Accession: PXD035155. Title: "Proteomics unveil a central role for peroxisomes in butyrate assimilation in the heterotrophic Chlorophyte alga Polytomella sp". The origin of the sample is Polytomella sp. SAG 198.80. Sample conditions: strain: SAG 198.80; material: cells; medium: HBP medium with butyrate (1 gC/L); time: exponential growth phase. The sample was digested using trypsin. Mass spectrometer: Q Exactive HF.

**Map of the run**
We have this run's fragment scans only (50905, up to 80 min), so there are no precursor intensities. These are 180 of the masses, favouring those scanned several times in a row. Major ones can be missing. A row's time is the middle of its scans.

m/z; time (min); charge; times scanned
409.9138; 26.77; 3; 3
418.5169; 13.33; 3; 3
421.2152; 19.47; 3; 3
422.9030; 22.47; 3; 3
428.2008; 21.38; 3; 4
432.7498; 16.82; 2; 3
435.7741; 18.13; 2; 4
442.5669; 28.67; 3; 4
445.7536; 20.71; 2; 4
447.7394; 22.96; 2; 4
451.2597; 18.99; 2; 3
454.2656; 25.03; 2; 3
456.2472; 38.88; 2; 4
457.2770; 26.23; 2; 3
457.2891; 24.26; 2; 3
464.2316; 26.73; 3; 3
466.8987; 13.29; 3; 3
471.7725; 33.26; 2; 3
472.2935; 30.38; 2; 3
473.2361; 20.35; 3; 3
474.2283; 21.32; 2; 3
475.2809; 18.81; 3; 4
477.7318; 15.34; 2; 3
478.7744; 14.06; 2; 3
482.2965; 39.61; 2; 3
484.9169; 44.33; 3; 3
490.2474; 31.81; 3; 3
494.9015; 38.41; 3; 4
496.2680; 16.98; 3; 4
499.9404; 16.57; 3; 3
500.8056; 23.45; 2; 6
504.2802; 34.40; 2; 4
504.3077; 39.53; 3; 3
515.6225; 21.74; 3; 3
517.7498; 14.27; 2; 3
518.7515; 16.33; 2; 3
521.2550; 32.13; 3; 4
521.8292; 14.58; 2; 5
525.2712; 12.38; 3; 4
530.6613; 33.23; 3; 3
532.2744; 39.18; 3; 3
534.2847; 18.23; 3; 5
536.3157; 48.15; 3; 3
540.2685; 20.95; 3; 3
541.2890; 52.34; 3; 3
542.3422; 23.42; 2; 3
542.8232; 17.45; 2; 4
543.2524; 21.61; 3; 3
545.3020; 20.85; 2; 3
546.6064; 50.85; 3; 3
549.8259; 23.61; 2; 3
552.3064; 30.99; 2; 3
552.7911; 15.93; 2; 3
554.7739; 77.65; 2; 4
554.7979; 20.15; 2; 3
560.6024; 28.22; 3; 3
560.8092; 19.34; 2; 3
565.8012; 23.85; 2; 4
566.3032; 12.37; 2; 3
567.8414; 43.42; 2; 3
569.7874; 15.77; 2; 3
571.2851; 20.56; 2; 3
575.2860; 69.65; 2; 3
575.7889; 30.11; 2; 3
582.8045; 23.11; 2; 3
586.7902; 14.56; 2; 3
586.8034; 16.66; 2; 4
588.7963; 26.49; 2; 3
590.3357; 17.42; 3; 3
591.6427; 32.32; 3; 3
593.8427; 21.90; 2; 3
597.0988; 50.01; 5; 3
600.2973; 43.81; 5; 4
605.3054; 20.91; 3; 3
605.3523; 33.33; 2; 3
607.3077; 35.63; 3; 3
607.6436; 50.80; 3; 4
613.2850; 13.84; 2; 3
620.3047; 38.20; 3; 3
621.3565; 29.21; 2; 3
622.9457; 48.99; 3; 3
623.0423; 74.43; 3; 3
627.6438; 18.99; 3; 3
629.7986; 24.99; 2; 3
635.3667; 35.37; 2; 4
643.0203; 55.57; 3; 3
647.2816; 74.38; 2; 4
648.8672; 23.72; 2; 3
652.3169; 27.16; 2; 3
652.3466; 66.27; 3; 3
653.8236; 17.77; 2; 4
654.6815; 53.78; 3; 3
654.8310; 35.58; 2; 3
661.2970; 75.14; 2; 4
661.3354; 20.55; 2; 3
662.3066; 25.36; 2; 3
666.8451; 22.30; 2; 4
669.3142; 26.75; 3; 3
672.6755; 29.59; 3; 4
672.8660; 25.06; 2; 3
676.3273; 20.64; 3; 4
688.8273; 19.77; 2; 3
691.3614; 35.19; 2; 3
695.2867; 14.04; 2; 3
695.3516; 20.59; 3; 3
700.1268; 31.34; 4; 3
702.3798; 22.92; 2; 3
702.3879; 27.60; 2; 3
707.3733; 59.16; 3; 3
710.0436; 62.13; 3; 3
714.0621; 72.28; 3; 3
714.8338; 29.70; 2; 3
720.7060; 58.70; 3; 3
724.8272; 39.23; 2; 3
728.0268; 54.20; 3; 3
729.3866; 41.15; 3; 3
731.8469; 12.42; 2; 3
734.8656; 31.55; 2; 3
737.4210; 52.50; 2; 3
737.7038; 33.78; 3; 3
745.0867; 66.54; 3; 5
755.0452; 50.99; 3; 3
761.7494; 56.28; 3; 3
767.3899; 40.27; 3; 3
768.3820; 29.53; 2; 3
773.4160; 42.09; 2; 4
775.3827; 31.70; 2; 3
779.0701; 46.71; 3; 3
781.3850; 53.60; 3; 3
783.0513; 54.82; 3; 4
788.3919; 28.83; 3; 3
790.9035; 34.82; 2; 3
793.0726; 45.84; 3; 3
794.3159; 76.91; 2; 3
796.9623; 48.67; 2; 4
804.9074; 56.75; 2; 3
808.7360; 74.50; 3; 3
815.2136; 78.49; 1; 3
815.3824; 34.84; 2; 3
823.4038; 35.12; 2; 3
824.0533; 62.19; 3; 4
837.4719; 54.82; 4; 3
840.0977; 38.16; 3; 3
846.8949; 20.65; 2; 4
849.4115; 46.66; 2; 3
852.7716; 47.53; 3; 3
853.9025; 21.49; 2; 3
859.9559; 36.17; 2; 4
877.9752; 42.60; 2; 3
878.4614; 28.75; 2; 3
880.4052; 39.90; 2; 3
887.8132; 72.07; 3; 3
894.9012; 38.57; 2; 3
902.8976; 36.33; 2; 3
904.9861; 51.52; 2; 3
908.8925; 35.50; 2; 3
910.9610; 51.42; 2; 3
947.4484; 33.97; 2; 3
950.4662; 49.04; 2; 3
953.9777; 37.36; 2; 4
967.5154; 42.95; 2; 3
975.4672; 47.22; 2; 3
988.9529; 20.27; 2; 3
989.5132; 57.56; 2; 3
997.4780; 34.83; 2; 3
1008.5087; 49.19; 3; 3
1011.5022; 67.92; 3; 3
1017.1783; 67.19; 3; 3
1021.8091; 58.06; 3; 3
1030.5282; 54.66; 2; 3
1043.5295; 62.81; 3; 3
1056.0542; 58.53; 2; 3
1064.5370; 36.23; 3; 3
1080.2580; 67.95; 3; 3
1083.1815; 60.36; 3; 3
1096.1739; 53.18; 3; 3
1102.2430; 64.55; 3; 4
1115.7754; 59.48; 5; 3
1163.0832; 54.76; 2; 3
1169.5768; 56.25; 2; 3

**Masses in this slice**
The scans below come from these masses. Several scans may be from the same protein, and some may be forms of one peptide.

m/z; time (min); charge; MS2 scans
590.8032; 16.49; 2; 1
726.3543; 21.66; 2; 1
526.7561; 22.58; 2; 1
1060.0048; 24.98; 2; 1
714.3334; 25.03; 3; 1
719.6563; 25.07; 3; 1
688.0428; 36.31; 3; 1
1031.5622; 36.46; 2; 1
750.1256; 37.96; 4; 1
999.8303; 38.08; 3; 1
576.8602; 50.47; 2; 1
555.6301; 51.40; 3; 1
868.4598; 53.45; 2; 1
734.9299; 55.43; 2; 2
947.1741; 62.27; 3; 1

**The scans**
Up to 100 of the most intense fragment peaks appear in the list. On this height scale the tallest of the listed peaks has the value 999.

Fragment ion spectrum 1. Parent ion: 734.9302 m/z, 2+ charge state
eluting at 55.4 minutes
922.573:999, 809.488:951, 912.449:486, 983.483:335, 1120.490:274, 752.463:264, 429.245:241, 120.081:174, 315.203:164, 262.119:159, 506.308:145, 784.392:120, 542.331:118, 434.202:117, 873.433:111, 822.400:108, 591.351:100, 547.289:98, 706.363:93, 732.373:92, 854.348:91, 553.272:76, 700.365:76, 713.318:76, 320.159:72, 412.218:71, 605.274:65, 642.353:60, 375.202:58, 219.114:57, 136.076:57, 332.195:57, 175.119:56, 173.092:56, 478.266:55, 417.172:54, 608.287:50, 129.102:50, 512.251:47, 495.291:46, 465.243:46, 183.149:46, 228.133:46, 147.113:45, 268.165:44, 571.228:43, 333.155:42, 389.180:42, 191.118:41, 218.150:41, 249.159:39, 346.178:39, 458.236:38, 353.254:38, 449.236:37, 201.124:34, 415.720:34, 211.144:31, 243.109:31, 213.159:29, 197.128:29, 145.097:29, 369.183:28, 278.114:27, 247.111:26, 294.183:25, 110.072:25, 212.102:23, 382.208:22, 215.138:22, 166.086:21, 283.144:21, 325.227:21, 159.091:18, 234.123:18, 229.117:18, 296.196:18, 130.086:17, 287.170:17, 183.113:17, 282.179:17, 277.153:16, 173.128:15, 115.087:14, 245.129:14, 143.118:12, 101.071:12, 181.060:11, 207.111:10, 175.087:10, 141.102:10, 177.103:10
Identified fragments:
| m/z | ion |
|---|---|
| 147.113 | y1 |
| 218.150 | y2 |
| 315.203 | y3 |
| 429.245 | y4 |
| 542.331 | y5 |
| 752.463 | y7 |
| 809.488 | y8 |
| 922.573 | y9 |
| 173.092 | b2 |
| 320.159 | b3 |
| 434.202 | b4 |
| 547.289 | b5 |
| 129.102 | y1-H2O |
| 130.086 | y1-NH3 |
| 201.124 | y2-NH3 |
| 412.218 | y4-NH3 |
| 417.172 | b4-NH3 |
| 642.353 | b6-H2O |
| 700.365 | b7-NH3 |
| 145.097 | a2 |
| 183.149 | internal-PL-CO |
| 191.118 | internal-AF-CO |
| 211.144 | internal-PL |
| 212.102 | internal-NP |
| 219.114 | internal-AF |
| 228.133 | internal-NI |
| 234.123 | internal-FN-CO |
| 262.119 | internal-FN |
| 268.165 | internal-LGP |
| 333.155 | internal-AFN |
| 375.202 | internal-FNI |
| 120.081 | imm F |
Call: TAFNILGPLLNPAK
Confidence: high
Lower-ranked matches: none
From: anthranilate phosphoribosyltransferase (PPAR00522_LOCUS7589, A0A7S0UT03, Polytomella parva)

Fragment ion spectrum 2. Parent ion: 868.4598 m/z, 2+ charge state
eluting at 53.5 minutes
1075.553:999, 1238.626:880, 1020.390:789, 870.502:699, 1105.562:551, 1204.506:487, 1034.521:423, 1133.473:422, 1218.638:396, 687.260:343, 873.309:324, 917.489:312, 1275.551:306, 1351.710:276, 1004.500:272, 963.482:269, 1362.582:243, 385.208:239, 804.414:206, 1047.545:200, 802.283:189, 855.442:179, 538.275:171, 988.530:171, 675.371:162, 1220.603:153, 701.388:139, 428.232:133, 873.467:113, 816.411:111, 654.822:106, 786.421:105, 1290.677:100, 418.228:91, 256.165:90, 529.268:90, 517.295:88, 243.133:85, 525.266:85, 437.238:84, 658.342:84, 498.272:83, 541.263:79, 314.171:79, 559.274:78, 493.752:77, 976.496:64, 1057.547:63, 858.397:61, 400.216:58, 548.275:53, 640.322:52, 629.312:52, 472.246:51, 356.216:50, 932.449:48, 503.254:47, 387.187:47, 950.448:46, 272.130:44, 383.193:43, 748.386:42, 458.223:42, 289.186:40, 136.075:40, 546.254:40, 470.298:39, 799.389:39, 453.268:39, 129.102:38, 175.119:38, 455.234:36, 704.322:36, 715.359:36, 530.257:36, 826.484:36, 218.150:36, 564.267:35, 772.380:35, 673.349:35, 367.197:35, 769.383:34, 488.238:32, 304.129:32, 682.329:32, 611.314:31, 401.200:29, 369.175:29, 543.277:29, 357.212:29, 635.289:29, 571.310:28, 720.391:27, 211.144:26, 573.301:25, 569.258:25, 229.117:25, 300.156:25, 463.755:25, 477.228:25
Identified fragments:
| m/z | ion |
|---|---|
| 218.150 | y2 |
| 289.186 | y3 |
| 418.228 | y4 |
| 517.295 | y5 |
| 675.371 | y7 |
| 804.414 | y8 |
| 917.489 | y9 |
| 988.530 | y10 |
| 1075.553 | y11 |
| 538.275 | y11++ |
| 1238.626 | y12 |
| 1351.710 | y13 |
| 256.165 | b3 |
| 385.208 | b4 |
| 748.386 | b7 |
| 400.216 | y4-H2O |
| 401.200 | y4-NH3 |
| 571.310 | y6-NH3 |
| 658.342 | y7-NH3 |
| 1057.547 | y11-H2O |
| 1220.603 | y12-H2O |
| 367.197 | b4-H2O |
| 357.212 | a4 |
| 720.391 | a7 |
| 300.156 | internal-AVE |
| 314.171 | internal-AIE |
| 356.216 | internal-IEL |
| 387.187 | internal-ESAV |
| 136.075 | imm Y |
Call: AAIELYSALESAVEAKA
Confidence: high
Lower-ranked matches: none
From: Mitochondrial ATP synthase subunit delta (PPAR00522_LOCUS737, E6PBK6, Polytomella parva)

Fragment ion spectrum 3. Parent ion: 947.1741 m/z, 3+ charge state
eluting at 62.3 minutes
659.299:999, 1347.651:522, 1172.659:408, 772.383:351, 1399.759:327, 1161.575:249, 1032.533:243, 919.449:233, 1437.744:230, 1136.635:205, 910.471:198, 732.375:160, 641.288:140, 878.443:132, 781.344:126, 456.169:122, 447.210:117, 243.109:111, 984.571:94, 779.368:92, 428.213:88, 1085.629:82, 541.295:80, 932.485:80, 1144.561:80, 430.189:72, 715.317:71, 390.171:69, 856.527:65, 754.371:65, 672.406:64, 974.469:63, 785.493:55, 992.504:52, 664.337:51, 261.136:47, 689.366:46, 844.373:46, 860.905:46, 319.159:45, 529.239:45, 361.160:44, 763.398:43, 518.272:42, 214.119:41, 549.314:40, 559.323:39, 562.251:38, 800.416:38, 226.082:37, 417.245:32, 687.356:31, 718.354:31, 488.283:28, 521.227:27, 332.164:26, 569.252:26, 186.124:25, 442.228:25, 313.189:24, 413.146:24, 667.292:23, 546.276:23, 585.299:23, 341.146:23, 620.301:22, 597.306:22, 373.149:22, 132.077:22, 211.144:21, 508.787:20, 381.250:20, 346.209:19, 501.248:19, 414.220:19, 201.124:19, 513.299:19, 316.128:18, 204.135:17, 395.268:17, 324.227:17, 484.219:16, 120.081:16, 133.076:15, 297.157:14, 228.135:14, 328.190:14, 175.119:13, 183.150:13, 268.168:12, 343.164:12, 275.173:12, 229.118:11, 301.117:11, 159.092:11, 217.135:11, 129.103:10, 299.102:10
Identified fragments:
| m/z | ion |
|---|---|
| 275.173 | y3 |
| 346.209 | y4 |
| 417.245 | y5 |
| 488.283 | y6 |
| 559.323 | y7 |
| 672.406 | y8 |
| 785.493 | y9 |
| 856.527 | y10 |
| 984.571 | y12 |
| 1085.629 | y13 |
| 1172.659 | y14 |
| 214.119 | b2 |
| 313.189 | b3 |
| 428.213 | b4 |
| 541.295 | b5 |
| 129.103 | y1-H2O |
| 201.124 | y2-NH3 |
| 328.190 | y8-NH3++ |
| 186.124 | a2 |
Call: NVVDIVGTGGDGIGSVNISTGAAILAAAAGAK
Confidence: fairly high
Lower-ranked matches: none
From: anthranilate phosphoribosyltransferase (PPAR00522_LOCUS7589, A0A7S0UT03, Polytomella parva)

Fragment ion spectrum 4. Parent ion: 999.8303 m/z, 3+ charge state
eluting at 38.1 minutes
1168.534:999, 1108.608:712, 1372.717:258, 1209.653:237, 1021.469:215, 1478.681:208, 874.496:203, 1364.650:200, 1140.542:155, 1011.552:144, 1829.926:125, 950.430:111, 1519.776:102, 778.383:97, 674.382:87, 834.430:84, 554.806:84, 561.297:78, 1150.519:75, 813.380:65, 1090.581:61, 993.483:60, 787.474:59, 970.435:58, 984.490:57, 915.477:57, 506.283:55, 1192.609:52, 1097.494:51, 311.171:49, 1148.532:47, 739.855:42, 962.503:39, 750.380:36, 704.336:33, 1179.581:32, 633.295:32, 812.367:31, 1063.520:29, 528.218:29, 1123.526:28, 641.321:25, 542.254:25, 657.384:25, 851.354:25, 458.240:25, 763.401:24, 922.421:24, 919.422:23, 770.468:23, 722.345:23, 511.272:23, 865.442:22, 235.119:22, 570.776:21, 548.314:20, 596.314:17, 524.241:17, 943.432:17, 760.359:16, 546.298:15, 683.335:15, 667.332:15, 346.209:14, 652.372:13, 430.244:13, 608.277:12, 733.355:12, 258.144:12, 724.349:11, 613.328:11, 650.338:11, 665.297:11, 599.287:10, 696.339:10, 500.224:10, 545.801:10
Identified fragments:
| m/z | ion |
|---|---|
| 346.209 | y3 |
| 561.297 | y5 |
| 674.382 | y6 |
| 787.474 | y7 |
| 874.496 | y8 |
| 1011.552 | y9 |
| 506.283 | y9++ |
| 1108.608 | y10 |
| 554.806 | y10++ |
| 1209.653 | y11 |
| 1372.717 | y12 |
| 1519.776 | y13 |
| 1829.926 | y16 |
| 915.477 | y16++ |
| 542.254 | b6 |
| 641.321 | b7 |
| 778.383 | b8 |
| 950.430 | b10 |
| 1021.469 | b11 |
| 1168.534 | b12 |
| 633.295 | b13++ |
| 1364.650 | b14 |
| 1478.681 | b15 |
| 739.855 | b15++ |
| 813.380 | b16++ |
| 258.144 | y2-NH3 |
| 1090.581 | y10-H2O |
| 545.801 | y10-H2O++ |
| 546.298 | y10-NH3++ |
| 524.241 | b6-H2O |
| 1150.519 | b12-H2O |
| 1097.494 | b21-NH3++ |
| 613.328 | a7 |
| 1140.542 | a12 |
| 235.119 | internal-PH |
| 311.171 | internal-PVN |
| 458.240 | internal-FPVN |
| 548.314 | internal-PHSIL |
| 722.345 | internal-PVNFYT |
Call: AVGEGQVHGDAFPVNFYTPHSILSQAQK
Confidence: high
Lower-ranked matches: none
From: Mitochondrial ATP synthase subunit delta (PPAR00522_LOCUS737, E6PBK6, Polytomella parva)

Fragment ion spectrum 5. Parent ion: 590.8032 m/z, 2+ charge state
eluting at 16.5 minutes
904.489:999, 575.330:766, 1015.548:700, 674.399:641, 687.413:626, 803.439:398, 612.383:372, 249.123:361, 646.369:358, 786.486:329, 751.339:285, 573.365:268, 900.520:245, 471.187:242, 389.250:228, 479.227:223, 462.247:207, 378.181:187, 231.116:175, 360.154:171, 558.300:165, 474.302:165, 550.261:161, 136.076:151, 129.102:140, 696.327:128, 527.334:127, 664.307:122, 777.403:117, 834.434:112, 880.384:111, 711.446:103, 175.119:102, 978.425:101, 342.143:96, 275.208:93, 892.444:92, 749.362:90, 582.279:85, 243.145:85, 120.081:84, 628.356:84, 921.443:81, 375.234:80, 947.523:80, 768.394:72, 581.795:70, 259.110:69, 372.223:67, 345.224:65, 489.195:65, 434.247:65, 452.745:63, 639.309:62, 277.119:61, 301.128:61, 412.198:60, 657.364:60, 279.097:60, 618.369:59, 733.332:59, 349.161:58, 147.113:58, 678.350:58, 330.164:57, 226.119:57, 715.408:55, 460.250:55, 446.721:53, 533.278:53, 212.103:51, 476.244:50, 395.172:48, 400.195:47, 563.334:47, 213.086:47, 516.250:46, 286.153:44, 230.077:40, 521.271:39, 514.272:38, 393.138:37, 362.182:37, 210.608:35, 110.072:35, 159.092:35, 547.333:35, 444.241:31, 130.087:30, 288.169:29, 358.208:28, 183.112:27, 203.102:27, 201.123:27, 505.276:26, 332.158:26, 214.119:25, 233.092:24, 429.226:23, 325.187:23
Identified fragments:
| m/z | ion |
|---|---|
| 147.113 | y1 |
| 275.208 | y2 |
| 389.250 | y3 |
| 575.330 | y4 |
| 288.169 | y4++ |
| 674.399 | y5 |
| 803.439 | y6 |
| 904.489 | y7 |
| 452.745 | y7++ |
| 277.119 | b2 |
| 129.102 | y1-H2O |
| 130.087 | y1-NH3 |
| 372.223 | y3-NH3 |
| 558.300 | y4-NH3 |
| 259.110 | b2-H2O |
| 360.154 | b3-H2O |
| 489.195 | b4-H2O |
| 249.123 | a2 |
| 581.795 | prec-H2O++ |
| 330.164 | internal-TEV |
| 400.195 | internal-VWN |
| 429.226 | internal-WNK |
| 120.081 | imm F |
| 159.092 | imm W |
Call: EFTEVWNKK
Confidence: high
Lower-ranked matches: none
From: Mitochondrial ATP synthase subunit delta (PPAR00522_LOCUS737, E6PBK6, Polytomella parva)
Likely interfering peptide: YDNVNVVTVR, 2+, precursor 589.81. Ions: y1 175.119, b2 279.097, y3 375.234, b3 393.138, y4 474.302, y6 687.413, y7 786.486, y8 900.520, y9 1015.548

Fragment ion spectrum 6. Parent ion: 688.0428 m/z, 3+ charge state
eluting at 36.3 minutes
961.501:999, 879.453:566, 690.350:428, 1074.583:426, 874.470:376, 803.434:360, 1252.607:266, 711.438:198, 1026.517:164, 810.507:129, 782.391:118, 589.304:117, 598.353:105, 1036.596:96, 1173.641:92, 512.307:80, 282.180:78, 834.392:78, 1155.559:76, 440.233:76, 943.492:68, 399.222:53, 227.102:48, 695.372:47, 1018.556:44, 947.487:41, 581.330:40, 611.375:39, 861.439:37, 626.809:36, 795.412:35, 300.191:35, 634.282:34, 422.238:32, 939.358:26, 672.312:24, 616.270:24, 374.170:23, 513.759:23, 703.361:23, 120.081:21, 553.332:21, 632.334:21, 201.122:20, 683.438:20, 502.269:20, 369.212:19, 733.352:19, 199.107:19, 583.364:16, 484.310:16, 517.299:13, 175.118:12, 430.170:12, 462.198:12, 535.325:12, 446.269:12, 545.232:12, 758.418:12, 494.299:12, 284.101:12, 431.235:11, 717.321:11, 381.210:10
Identified fragments:
| m/z | ion |
|---|---|
| 581.330 | y5 |
| 695.372 | y6 |
| 782.391 | y7 |
| 879.453 | y8 |
| 440.233 | y8++ |
| 1026.517 | y9 |
| 513.759 | y9++ |
| 1155.559 | y10 |
| 1252.607 | y11 |
| 626.809 | y11++ |
| 598.353 | b6 |
| 711.438 | b7 |
| 810.507 | b8 |
| 1036.596 | b10 |
| 300.191 | y3-NH3 |
| 201.122 | y4-NH3++ |
| 861.439 | y8-H2O |
| 431.235 | y8-H2O++ |
| 874.470 | y16-H2O++ |
| 683.438 | a7 |
| 199.107 | internal-PE-CO |
| 227.102 | internal-PE |
| 374.170 | internal-PEF |
| 399.222 | internal-PSTL |
| 462.198 | internal-PSNY |
| 512.307 | internal-PSTLI |
| 611.375 | internal-PSTLIV |
| 634.282 | internal-PSNYTA |
| 120.081 | imm F |
Call: KAPSTLIVPEFPSNYTAVK
Confidence: high
Lower-ranked matches: none
From: Mitochondrial ATP synthase subunit delta (PPAR00522_LOCUS737, E6PBK6, Polytomella parva)
Likely interfering peptide: WNEIMADIEAGK, 2+, precursor 688.83. Ions: b3 430.170, y5 517.299, y7 703.361, y8 834.392, y9 947.487

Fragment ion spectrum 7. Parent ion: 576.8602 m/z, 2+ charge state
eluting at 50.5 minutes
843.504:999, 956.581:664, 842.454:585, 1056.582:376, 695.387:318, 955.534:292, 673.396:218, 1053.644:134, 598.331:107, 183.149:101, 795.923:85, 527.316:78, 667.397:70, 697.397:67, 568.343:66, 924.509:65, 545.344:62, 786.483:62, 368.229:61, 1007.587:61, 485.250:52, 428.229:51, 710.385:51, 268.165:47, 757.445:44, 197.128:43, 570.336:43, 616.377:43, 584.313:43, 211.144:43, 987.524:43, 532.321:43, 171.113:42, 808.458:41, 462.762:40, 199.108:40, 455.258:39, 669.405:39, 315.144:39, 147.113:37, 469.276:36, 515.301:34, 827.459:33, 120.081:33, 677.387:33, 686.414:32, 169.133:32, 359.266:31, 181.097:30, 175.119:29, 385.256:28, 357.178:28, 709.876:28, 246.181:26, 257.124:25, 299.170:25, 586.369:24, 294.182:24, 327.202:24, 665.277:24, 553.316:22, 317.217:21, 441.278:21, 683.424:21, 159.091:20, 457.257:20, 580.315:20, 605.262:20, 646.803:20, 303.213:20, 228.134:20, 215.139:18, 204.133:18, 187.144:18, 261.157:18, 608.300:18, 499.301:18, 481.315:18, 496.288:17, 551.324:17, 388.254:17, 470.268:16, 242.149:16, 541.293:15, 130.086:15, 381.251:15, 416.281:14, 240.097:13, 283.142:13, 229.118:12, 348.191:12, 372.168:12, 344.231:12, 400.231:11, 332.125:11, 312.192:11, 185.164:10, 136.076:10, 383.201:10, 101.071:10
Identified fragments:
| m/z | ion |
|---|---|
| 175.119 | y1 |
| 303.213 | y2 |
| 673.396 | y6 |
| 1053.644 | y10 |
| 527.316 | y10++ |
| 171.113 | b2 |
| 268.165 | b3 |
| 381.251 | b4 |
| 568.343 | prec-NH3++ |
Call: VAPLVADALKR
Confidence: low
Lower-ranked matches: none
From: anthranilate phosphoribosyltransferase (PPAR00522_LOCUS7589, A0A7S0UT03, Polytomella parva), if the peptide is right

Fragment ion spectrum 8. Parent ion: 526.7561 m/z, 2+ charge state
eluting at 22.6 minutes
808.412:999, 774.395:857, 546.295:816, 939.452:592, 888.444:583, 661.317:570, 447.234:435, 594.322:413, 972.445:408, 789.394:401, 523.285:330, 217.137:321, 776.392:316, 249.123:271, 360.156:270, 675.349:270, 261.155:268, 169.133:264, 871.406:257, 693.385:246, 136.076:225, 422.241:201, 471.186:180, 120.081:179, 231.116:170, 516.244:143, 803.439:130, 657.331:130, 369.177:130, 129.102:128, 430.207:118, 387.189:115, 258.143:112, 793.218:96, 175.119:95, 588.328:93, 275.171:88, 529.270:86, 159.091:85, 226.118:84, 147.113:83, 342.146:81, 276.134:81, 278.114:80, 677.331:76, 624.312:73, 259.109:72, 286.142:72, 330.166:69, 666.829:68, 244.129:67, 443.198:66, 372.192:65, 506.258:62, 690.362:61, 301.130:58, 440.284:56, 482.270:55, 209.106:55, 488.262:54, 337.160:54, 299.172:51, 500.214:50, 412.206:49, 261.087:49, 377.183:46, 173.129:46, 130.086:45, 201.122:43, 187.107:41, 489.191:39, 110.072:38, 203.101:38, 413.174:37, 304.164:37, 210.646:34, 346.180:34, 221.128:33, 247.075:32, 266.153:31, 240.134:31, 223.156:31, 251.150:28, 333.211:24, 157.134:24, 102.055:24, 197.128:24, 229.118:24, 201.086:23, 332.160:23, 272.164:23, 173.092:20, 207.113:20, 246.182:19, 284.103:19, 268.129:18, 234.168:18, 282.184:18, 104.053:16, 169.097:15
Against scan 5, this peptide measures about 128.09 Da lighter. Recurring here: scan 5's y1. Shifted by that mass: that scan's y3 to 261.155 (y2 here), y4 to 447.234 (y3 here), y6 to 675.349 (y5 here), y7 to 776.392 (y6 here).
Identified fragments:
| m/z | ion |
|---|---|
| 147.113 | y1 |
| 261.155 | y2 |
| 447.234 | y3 |
| 675.349 | y5 |
| 776.392 | y6 |
| 129.102 | y1-H2O |
| 130.086 | y1-NH3 |
| 244.129 | y2-NH3 |
| 430.207 | y3-NH3 |
| 529.270 | y4-NH3 |
| 657.331 | y5-H2O |
| 259.109 | b2-H2O |
| 360.156 | b3-H2O |
| 102.055 | a1 |
| 249.123 | a2 |
| 330.166 | internal-TEV |
| 516.244 | internal-TEVW |
| 120.081 | imm F |
| 159.091 | imm W |
Call: EFTEVWNK
Confidence: fairly high
Lower-ranked matches: none
From: Mitochondrial ATP synthase subunit delta (PPAR00522_LOCUS737, E6PBK6, Polytomella parva)

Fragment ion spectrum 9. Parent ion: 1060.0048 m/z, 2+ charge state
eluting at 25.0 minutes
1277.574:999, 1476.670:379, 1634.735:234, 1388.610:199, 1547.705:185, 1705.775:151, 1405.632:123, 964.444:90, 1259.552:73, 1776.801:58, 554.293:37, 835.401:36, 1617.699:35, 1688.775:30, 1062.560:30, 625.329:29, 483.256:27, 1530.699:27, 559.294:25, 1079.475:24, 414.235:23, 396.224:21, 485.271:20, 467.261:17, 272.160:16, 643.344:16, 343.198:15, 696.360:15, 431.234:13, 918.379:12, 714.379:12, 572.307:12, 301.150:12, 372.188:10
Identified fragments:
| m/z | ion |
|---|---|
| 431.234 | y4 |
| 559.294 | y5 |
| 835.401 | y7 |
| 964.444 | y8 |
| 1079.475 | y9 |
| 1277.574 | y11 |
| 1405.632 | y12 |
| 1476.670 | y13 |
| 1547.705 | y14 |
| 1634.735 | y15 |
| 1705.775 | y16 |
| 1776.801 | y17 |
| 272.160 | b3 |
| 343.198 | b4 |
| 414.235 | b5 |
| 485.271 | b6 |
| 572.307 | b7 |
| 643.344 | b8 |
| 714.379 | b9 |
| 1688.775 | b17 |
| 1259.552 | y11-H2O |
| 1388.610 | y12-NH3 |
| 1617.699 | y15-NH3 |
| 396.224 | b5-H2O |
| 467.261 | b6-H2O |
| 554.293 | b7-H2O |
| 625.329 | b8-H2O |
| 696.360 | b9-H2O |
| 301.150 | internal-AAAS |
Call: SALAAASAAQPTDEFEQAANR
Confidence: high
Lower-ranked matches: none
From: Mitochondrial ATP synthase subunit delta (PPAR00522_LOCUS737, E6PBK6, Polytomella parva)

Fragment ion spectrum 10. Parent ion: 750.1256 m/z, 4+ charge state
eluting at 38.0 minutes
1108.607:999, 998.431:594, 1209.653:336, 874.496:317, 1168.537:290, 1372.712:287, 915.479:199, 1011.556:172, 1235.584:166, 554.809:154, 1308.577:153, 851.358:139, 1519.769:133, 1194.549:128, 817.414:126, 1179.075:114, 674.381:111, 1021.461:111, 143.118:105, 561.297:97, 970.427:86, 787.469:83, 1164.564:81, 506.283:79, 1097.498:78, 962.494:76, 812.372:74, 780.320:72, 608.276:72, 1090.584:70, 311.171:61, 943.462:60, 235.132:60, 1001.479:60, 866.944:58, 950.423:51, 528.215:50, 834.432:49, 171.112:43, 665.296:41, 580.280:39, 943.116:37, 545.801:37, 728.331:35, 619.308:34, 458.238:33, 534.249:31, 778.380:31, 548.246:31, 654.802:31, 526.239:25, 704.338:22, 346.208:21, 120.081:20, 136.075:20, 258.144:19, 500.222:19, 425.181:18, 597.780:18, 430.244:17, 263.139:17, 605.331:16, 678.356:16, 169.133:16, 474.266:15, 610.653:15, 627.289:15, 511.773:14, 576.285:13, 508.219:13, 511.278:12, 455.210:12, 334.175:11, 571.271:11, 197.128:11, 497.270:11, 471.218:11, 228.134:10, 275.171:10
Same neutral mass as scan 4, in a different charge state and at about the same time. Recurring here: scan 4's y9, y9++, y10, y10++, y11, y12, y13 and y16++.
Identified fragments:
| m/z | ion |
|---|---|
| 275.171 | y2 |
| 346.208 | y3 |
| 474.266 | y4 |
| 561.297 | y5 |
| 674.381 | y6 |
| 787.469 | y7 |
| 874.496 | y8 |
| 1011.556 | y9 |
| 506.283 | y9++ |
| 1108.607 | y10 |
| 554.809 | y10++ |
| 1209.653 | y11 |
| 605.331 | y11++ |
| 1372.712 | y12 |
| 458.238 | y12+++ |
| 1519.769 | y13 |
| 817.414 | y14++ |
| 866.944 | y15++ |
| 915.479 | y16++ |
| 610.653 | y16+++ |
| 1179.075 | y21++ |
| 943.116 | y26+++ |
| 171.112 | b2 |
| 228.134 | b3 |
| 778.380 | b8 |
| 950.423 | b10 |
| 1021.461 | b11 |
| 1168.537 | b12 |
| 258.144 | y2-NH3 |
| 497.270 | y9-H2O++ |
| 1090.584 | y10-H2O |
| 545.801 | y10-H2O++ |
| 678.356 | y12-NH3++ |
| 1097.498 | b21-NH3++ |
| 143.118 | a2 |
| 169.133 | internal-PV-CO |
| 197.128 | internal-PV |
| 311.171 | internal-PVN |
| 425.181 | internal-NFY |
| 120.081 | imm F |
| 136.075 | imm Y |
Call: AVGEGQVHGDAFPVNFYTPHSILSQAQK
Confidence: high
Lower-ranked matches: none
From: Mitochondrial ATP synthase subunit delta (PPAR00522_LOCUS737, E6PBK6, Polytomella parva)

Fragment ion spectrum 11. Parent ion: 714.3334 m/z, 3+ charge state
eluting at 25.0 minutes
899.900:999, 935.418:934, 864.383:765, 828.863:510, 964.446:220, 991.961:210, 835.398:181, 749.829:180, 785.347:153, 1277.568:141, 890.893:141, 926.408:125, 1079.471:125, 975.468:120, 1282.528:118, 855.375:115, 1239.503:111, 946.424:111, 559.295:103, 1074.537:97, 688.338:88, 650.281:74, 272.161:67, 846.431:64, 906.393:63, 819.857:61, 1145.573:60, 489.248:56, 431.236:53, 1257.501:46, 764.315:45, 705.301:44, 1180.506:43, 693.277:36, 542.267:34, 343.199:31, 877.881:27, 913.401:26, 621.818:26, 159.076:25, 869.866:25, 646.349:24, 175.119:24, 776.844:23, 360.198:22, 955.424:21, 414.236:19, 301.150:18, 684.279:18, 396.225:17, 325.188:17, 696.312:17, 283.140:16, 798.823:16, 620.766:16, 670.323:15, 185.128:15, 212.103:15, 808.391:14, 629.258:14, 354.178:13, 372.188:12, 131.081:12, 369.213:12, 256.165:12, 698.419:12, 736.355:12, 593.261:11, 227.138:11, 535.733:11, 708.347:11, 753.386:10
Identified fragments: none made
Call: unassigned

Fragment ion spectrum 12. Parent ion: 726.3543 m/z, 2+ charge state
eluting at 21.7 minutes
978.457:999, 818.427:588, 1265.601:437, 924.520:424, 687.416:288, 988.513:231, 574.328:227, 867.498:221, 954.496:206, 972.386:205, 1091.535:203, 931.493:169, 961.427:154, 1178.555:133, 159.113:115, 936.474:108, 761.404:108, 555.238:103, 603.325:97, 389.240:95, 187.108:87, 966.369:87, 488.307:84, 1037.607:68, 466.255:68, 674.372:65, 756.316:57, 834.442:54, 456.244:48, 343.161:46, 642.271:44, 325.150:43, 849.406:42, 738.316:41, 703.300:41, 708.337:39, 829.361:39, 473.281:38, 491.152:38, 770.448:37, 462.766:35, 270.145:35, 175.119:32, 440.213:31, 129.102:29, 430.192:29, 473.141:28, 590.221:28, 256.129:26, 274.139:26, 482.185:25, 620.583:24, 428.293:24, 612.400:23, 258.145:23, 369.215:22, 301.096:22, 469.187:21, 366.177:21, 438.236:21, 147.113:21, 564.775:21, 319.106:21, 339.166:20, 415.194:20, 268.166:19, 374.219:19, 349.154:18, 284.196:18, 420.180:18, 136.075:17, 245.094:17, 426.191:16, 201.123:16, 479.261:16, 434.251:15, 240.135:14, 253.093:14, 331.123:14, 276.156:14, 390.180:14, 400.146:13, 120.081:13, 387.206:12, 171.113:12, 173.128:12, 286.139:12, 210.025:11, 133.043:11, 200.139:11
Identified fragments:
| m/z | ion |
|---|---|
| 147.113 | y1 |
| 276.156 | y2 |
| 389.240 | y3 |
| 488.307 | y4 |
| 674.372 | y6 |
| 761.404 | y7 |
| 818.427 | y8 |
| 978.457 | y9 |
| 1091.535 | y10 |
| 1265.601 | y12 |
| 187.108 | b2 |
| 274.139 | b3 |
| 129.102 | y1-H2O |
| 258.145 | y2-H2O |
| 961.427 | y9-NH3 |
| 256.129 | b3-H2O |
| 343.161 | b4-H2O |
| 456.244 | b5-H2O |
| 159.113 | a2 |
| 173.128 | internal-SL-CO |
| 201.123 | internal-SL |
| 286.139 | internal-ADV |
| 331.123 | internal-GSAD |
| 133.043 | imm C(cam) |
Call: SVSSLC(cam)GSADVLEK
Confidence: high
Lower-ranked matches: none
From: anthranilate phosphoribosyltransferase (PPAR00522_LOCUS7589, A0A7S0UT03, Polytomella parva)

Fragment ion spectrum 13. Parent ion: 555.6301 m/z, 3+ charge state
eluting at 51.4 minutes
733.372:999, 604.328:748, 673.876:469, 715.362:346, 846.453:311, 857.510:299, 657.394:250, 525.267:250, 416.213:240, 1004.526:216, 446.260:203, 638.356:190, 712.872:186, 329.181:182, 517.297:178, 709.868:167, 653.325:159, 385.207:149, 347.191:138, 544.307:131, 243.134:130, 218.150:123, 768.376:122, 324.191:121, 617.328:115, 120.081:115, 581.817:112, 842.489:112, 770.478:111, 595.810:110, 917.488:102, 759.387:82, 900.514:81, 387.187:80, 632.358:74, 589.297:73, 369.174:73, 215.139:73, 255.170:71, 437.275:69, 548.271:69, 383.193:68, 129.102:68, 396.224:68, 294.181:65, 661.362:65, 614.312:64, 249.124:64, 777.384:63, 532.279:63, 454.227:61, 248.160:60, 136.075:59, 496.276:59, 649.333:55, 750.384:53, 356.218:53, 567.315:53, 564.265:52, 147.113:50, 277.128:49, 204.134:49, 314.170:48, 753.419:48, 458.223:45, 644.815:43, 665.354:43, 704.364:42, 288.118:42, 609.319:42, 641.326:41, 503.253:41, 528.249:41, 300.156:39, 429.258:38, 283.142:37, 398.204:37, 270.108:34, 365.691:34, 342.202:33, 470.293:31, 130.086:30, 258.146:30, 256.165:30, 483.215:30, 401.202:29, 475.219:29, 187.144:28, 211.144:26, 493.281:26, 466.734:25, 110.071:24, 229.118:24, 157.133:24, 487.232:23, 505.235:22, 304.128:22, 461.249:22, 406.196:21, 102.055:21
Against scan 2, this peptide measures about 71.04 Da lighter. Shared peaks include scan 2's b3 and b4. Moved by the same mass: scan 2's y2 to 147.113 (y1 here), y3 to 218.150 (y2 here), y4 to 347.191 (y3 here), y5 to 446.260 (y4 here), y7 to 604.328 (y6 here).
Identified fragments:
| m/z | ion |
|---|---|
| 147.113 | y1 |
| 218.150 | y2 |
| 347.191 | y3 |
| 446.260 | y4 |
| 517.297 | y5 |
| 604.328 | y6 |
| 733.372 | y7 |
| 846.453 | y8 |
| 917.488 | y9 |
| 1004.526 | y10 |
| 256.165 | b3 |
| 385.207 | b4 |
| 129.102 | y1-H2O |
| 130.086 | y1-NH3 |
| 329.181 | y3-H2O |
| 715.362 | y7-H2O |
| 258.146 | internal-SAV |
| 270.108 | internal-ESA-H2O |
| 288.118 | internal-ESA |
| 300.156 | internal-AVE |
| 314.170 | internal-AIE |
| 356.218 | internal-IEL |
| 387.187 | internal-ESAV |
| 401.202 | internal-SALE |
| 406.196 | internal-ELY |
| 102.055 | imm E |
| 136.075 | imm Y |
Call: AAIELYSALESAVEAK
Confidence: high
Lower-ranked matches: none
From: Mitochondrial ATP synthase subunit delta (PPAR00522_LOCUS737, E6PBK6, Polytomella parva)

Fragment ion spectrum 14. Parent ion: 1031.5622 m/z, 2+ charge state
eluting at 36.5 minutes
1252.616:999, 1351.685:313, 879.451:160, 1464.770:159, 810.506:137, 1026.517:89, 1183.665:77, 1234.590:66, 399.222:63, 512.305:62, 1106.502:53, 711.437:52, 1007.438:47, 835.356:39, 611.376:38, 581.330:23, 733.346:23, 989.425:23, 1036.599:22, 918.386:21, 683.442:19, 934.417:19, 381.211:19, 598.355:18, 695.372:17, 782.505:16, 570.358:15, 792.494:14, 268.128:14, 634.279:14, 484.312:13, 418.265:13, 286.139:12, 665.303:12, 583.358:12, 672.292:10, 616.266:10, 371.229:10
The same neutral mass as scan 6, in a different charge state and at about the same time. Shared peaks include that scan's b7, b8, b10, y5, y6, y8, y9 and y11.
Identified fragments:
| m/z | ion |
|---|---|
| 418.265 | y4 |
| 581.330 | y5 |
| 695.372 | y6 |
| 879.451 | y8 |
| 1026.517 | y9 |
| 1252.616 | y11 |
| 1351.685 | y12 |
| 1464.770 | y13 |
| 598.355 | b6 |
| 711.437 | b7 |
| 810.506 | b8 |
| 1036.599 | b10 |
| 1183.665 | b11 |
| 792.494 | b8-H2O |
| 570.358 | a6 |
| 683.442 | a7 |
| 268.128 | internal-PST-H2O |
| 286.139 | internal-PST |
| 399.222 | internal-PSTL |
| 512.305 | internal-PSTLI |
| 611.376 | internal-PSTLIV |
| 634.279 | internal-PSNYTA |
| 672.292 | internal-PEFPSN |
Call: KAPSTLIVPEFPSNYTAVK
Confidence: fairly high
Lower-ranked matches: none
From: Mitochondrial ATP synthase subunit delta (PPAR00522_LOCUS737, E6PBK6, Polytomella parva)

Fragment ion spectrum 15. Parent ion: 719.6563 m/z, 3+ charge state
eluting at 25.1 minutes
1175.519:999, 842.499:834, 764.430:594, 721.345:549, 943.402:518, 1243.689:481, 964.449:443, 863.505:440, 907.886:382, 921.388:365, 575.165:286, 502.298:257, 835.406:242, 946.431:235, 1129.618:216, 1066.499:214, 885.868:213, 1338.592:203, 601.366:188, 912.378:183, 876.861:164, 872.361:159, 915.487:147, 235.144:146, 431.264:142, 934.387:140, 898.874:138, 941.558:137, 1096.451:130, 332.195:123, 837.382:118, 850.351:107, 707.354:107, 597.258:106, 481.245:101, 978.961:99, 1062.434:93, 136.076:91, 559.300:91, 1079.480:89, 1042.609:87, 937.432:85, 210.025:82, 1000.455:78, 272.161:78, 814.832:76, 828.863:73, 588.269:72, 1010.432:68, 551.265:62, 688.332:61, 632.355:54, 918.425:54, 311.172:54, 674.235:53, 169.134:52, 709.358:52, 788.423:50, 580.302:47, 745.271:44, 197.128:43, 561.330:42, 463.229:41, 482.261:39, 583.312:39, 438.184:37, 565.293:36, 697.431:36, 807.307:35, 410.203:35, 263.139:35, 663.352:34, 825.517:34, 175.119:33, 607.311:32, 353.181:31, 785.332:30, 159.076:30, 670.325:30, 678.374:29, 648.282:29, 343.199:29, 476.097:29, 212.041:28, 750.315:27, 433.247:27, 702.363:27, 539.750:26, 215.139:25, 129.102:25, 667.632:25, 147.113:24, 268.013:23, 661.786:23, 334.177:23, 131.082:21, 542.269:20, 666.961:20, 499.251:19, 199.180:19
Identified fragments:
| m/z | ion |
|---|---|
| 175.119 | y1 |
| 559.300 | y5 |
| 688.332 | y6 |
| 835.406 | y7 |
| 964.449 | y8 |
| 872.361 | y16++ |
| 907.886 | y17++ |
| 943.402 | y18++ |
| 159.076 | b2 |
| 272.161 | b3 |
| 343.199 | b4 |
| 542.269 | y5-NH3 |
| 670.325 | y6-H2O |
| 946.431 | y8-H2O |
| 898.874 | y17-H2O++ |
| 934.387 | y18-H2O++ |
| 1175.519 | b13-H2O |
| 131.082 | a2 |
Call: SALAAASAAQPTDEFEQAANR + a potassium ion in place of a proton (+37.956 Da) (site open)
Confidence: low
Lower-ranked matches: none
From: Mitochondrial ATP synthase subunit delta (PPAR00522_LOCUS737, E6PBK6, Polytomella parva), if the peptide is right

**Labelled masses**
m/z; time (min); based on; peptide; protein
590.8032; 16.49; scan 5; EFTEVWNKK; Mitochondrial ATP synthase subunit delta (E6PBK6)
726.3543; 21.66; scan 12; SVSSLC(cam)GSADVLEK; anthranilate phosphoribosyltransferase (A0A7S0UT03)
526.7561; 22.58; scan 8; EFTEVWNK; Mitochondrial ATP synthase subunit delta (E6PBK6)
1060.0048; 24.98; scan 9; SALAAASAAQPTDEFEQAANR; Mitochondrial ATP synthase subunit delta (E6PBK6)
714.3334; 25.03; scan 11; unknown; -
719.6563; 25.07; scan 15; SALAAASAAQPTDEFEQAANR with a potassium ion in place of a proton (+37.956 Da) (unlocalised) (only a guess); Mitochondrial ATP synthase subunit delta (E6PBK6), if the peptide is right
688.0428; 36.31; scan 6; KAPSTLIVPEFPSNYTAVK; Mitochondrial ATP synthase subunit delta (E6PBK6)
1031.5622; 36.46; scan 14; KAPSTLIVPEFPSNYTAVK; Mitochondrial ATP synthase subunit delta (E6PBK6)
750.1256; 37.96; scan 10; AVGEGQVHGDAFPVNFYTPHSILSQAQK; Mitochondrial ATP synthase subunit delta (E6PBK6)
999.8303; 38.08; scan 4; AVGEGQVHGDAFPVNFYTPHSILSQAQK; Mitochondrial ATP synthase subunit delta (E6PBK6)
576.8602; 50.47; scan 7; VAPLVADALKR (only a guess); anthranilate phosphoribosyltransferase (A0A7S0UT03), if the peptide is right
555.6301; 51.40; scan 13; AAIELYSALESAVEAK; Mitochondrial ATP synthase subunit delta (E6PBK6)
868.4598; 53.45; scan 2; AAIELYSALESAVEAKA; Mitochondrial ATP synthase subunit delta (E6PBK6)
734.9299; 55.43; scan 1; TAFNILGPLLNPAK; anthranilate phosphoribosyltransferase (A0A7S0UT03)
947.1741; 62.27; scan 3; NVVDIVGTGGDGIGSVNISTGAAILAAAAGAK; anthranilate phosphoribosyltransferase (A0A7S0UT03)

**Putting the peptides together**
- Scans 1, 3 and 12: 3 peptides of anthranilate phosphoribosyltransferase (PPAR00522_LOCUS7589, A0A7S0UT03, Polytomella parva). These scans cover residues 123-154, 162-175 and 222-235 of its 395 residues. Scan 7 may belong here too.
- Scans 2, 4, 5, 6, 8, 9, 10, 13 and 14: 7 peptides of Mitochondrial ATP synthase subunit delta (PPAR00522_LOCUS737, E6PBK6, Polytomella parva). These scans cover residues 32-86 and 162-199 of its 199 residues. Scan 15 may belong here too.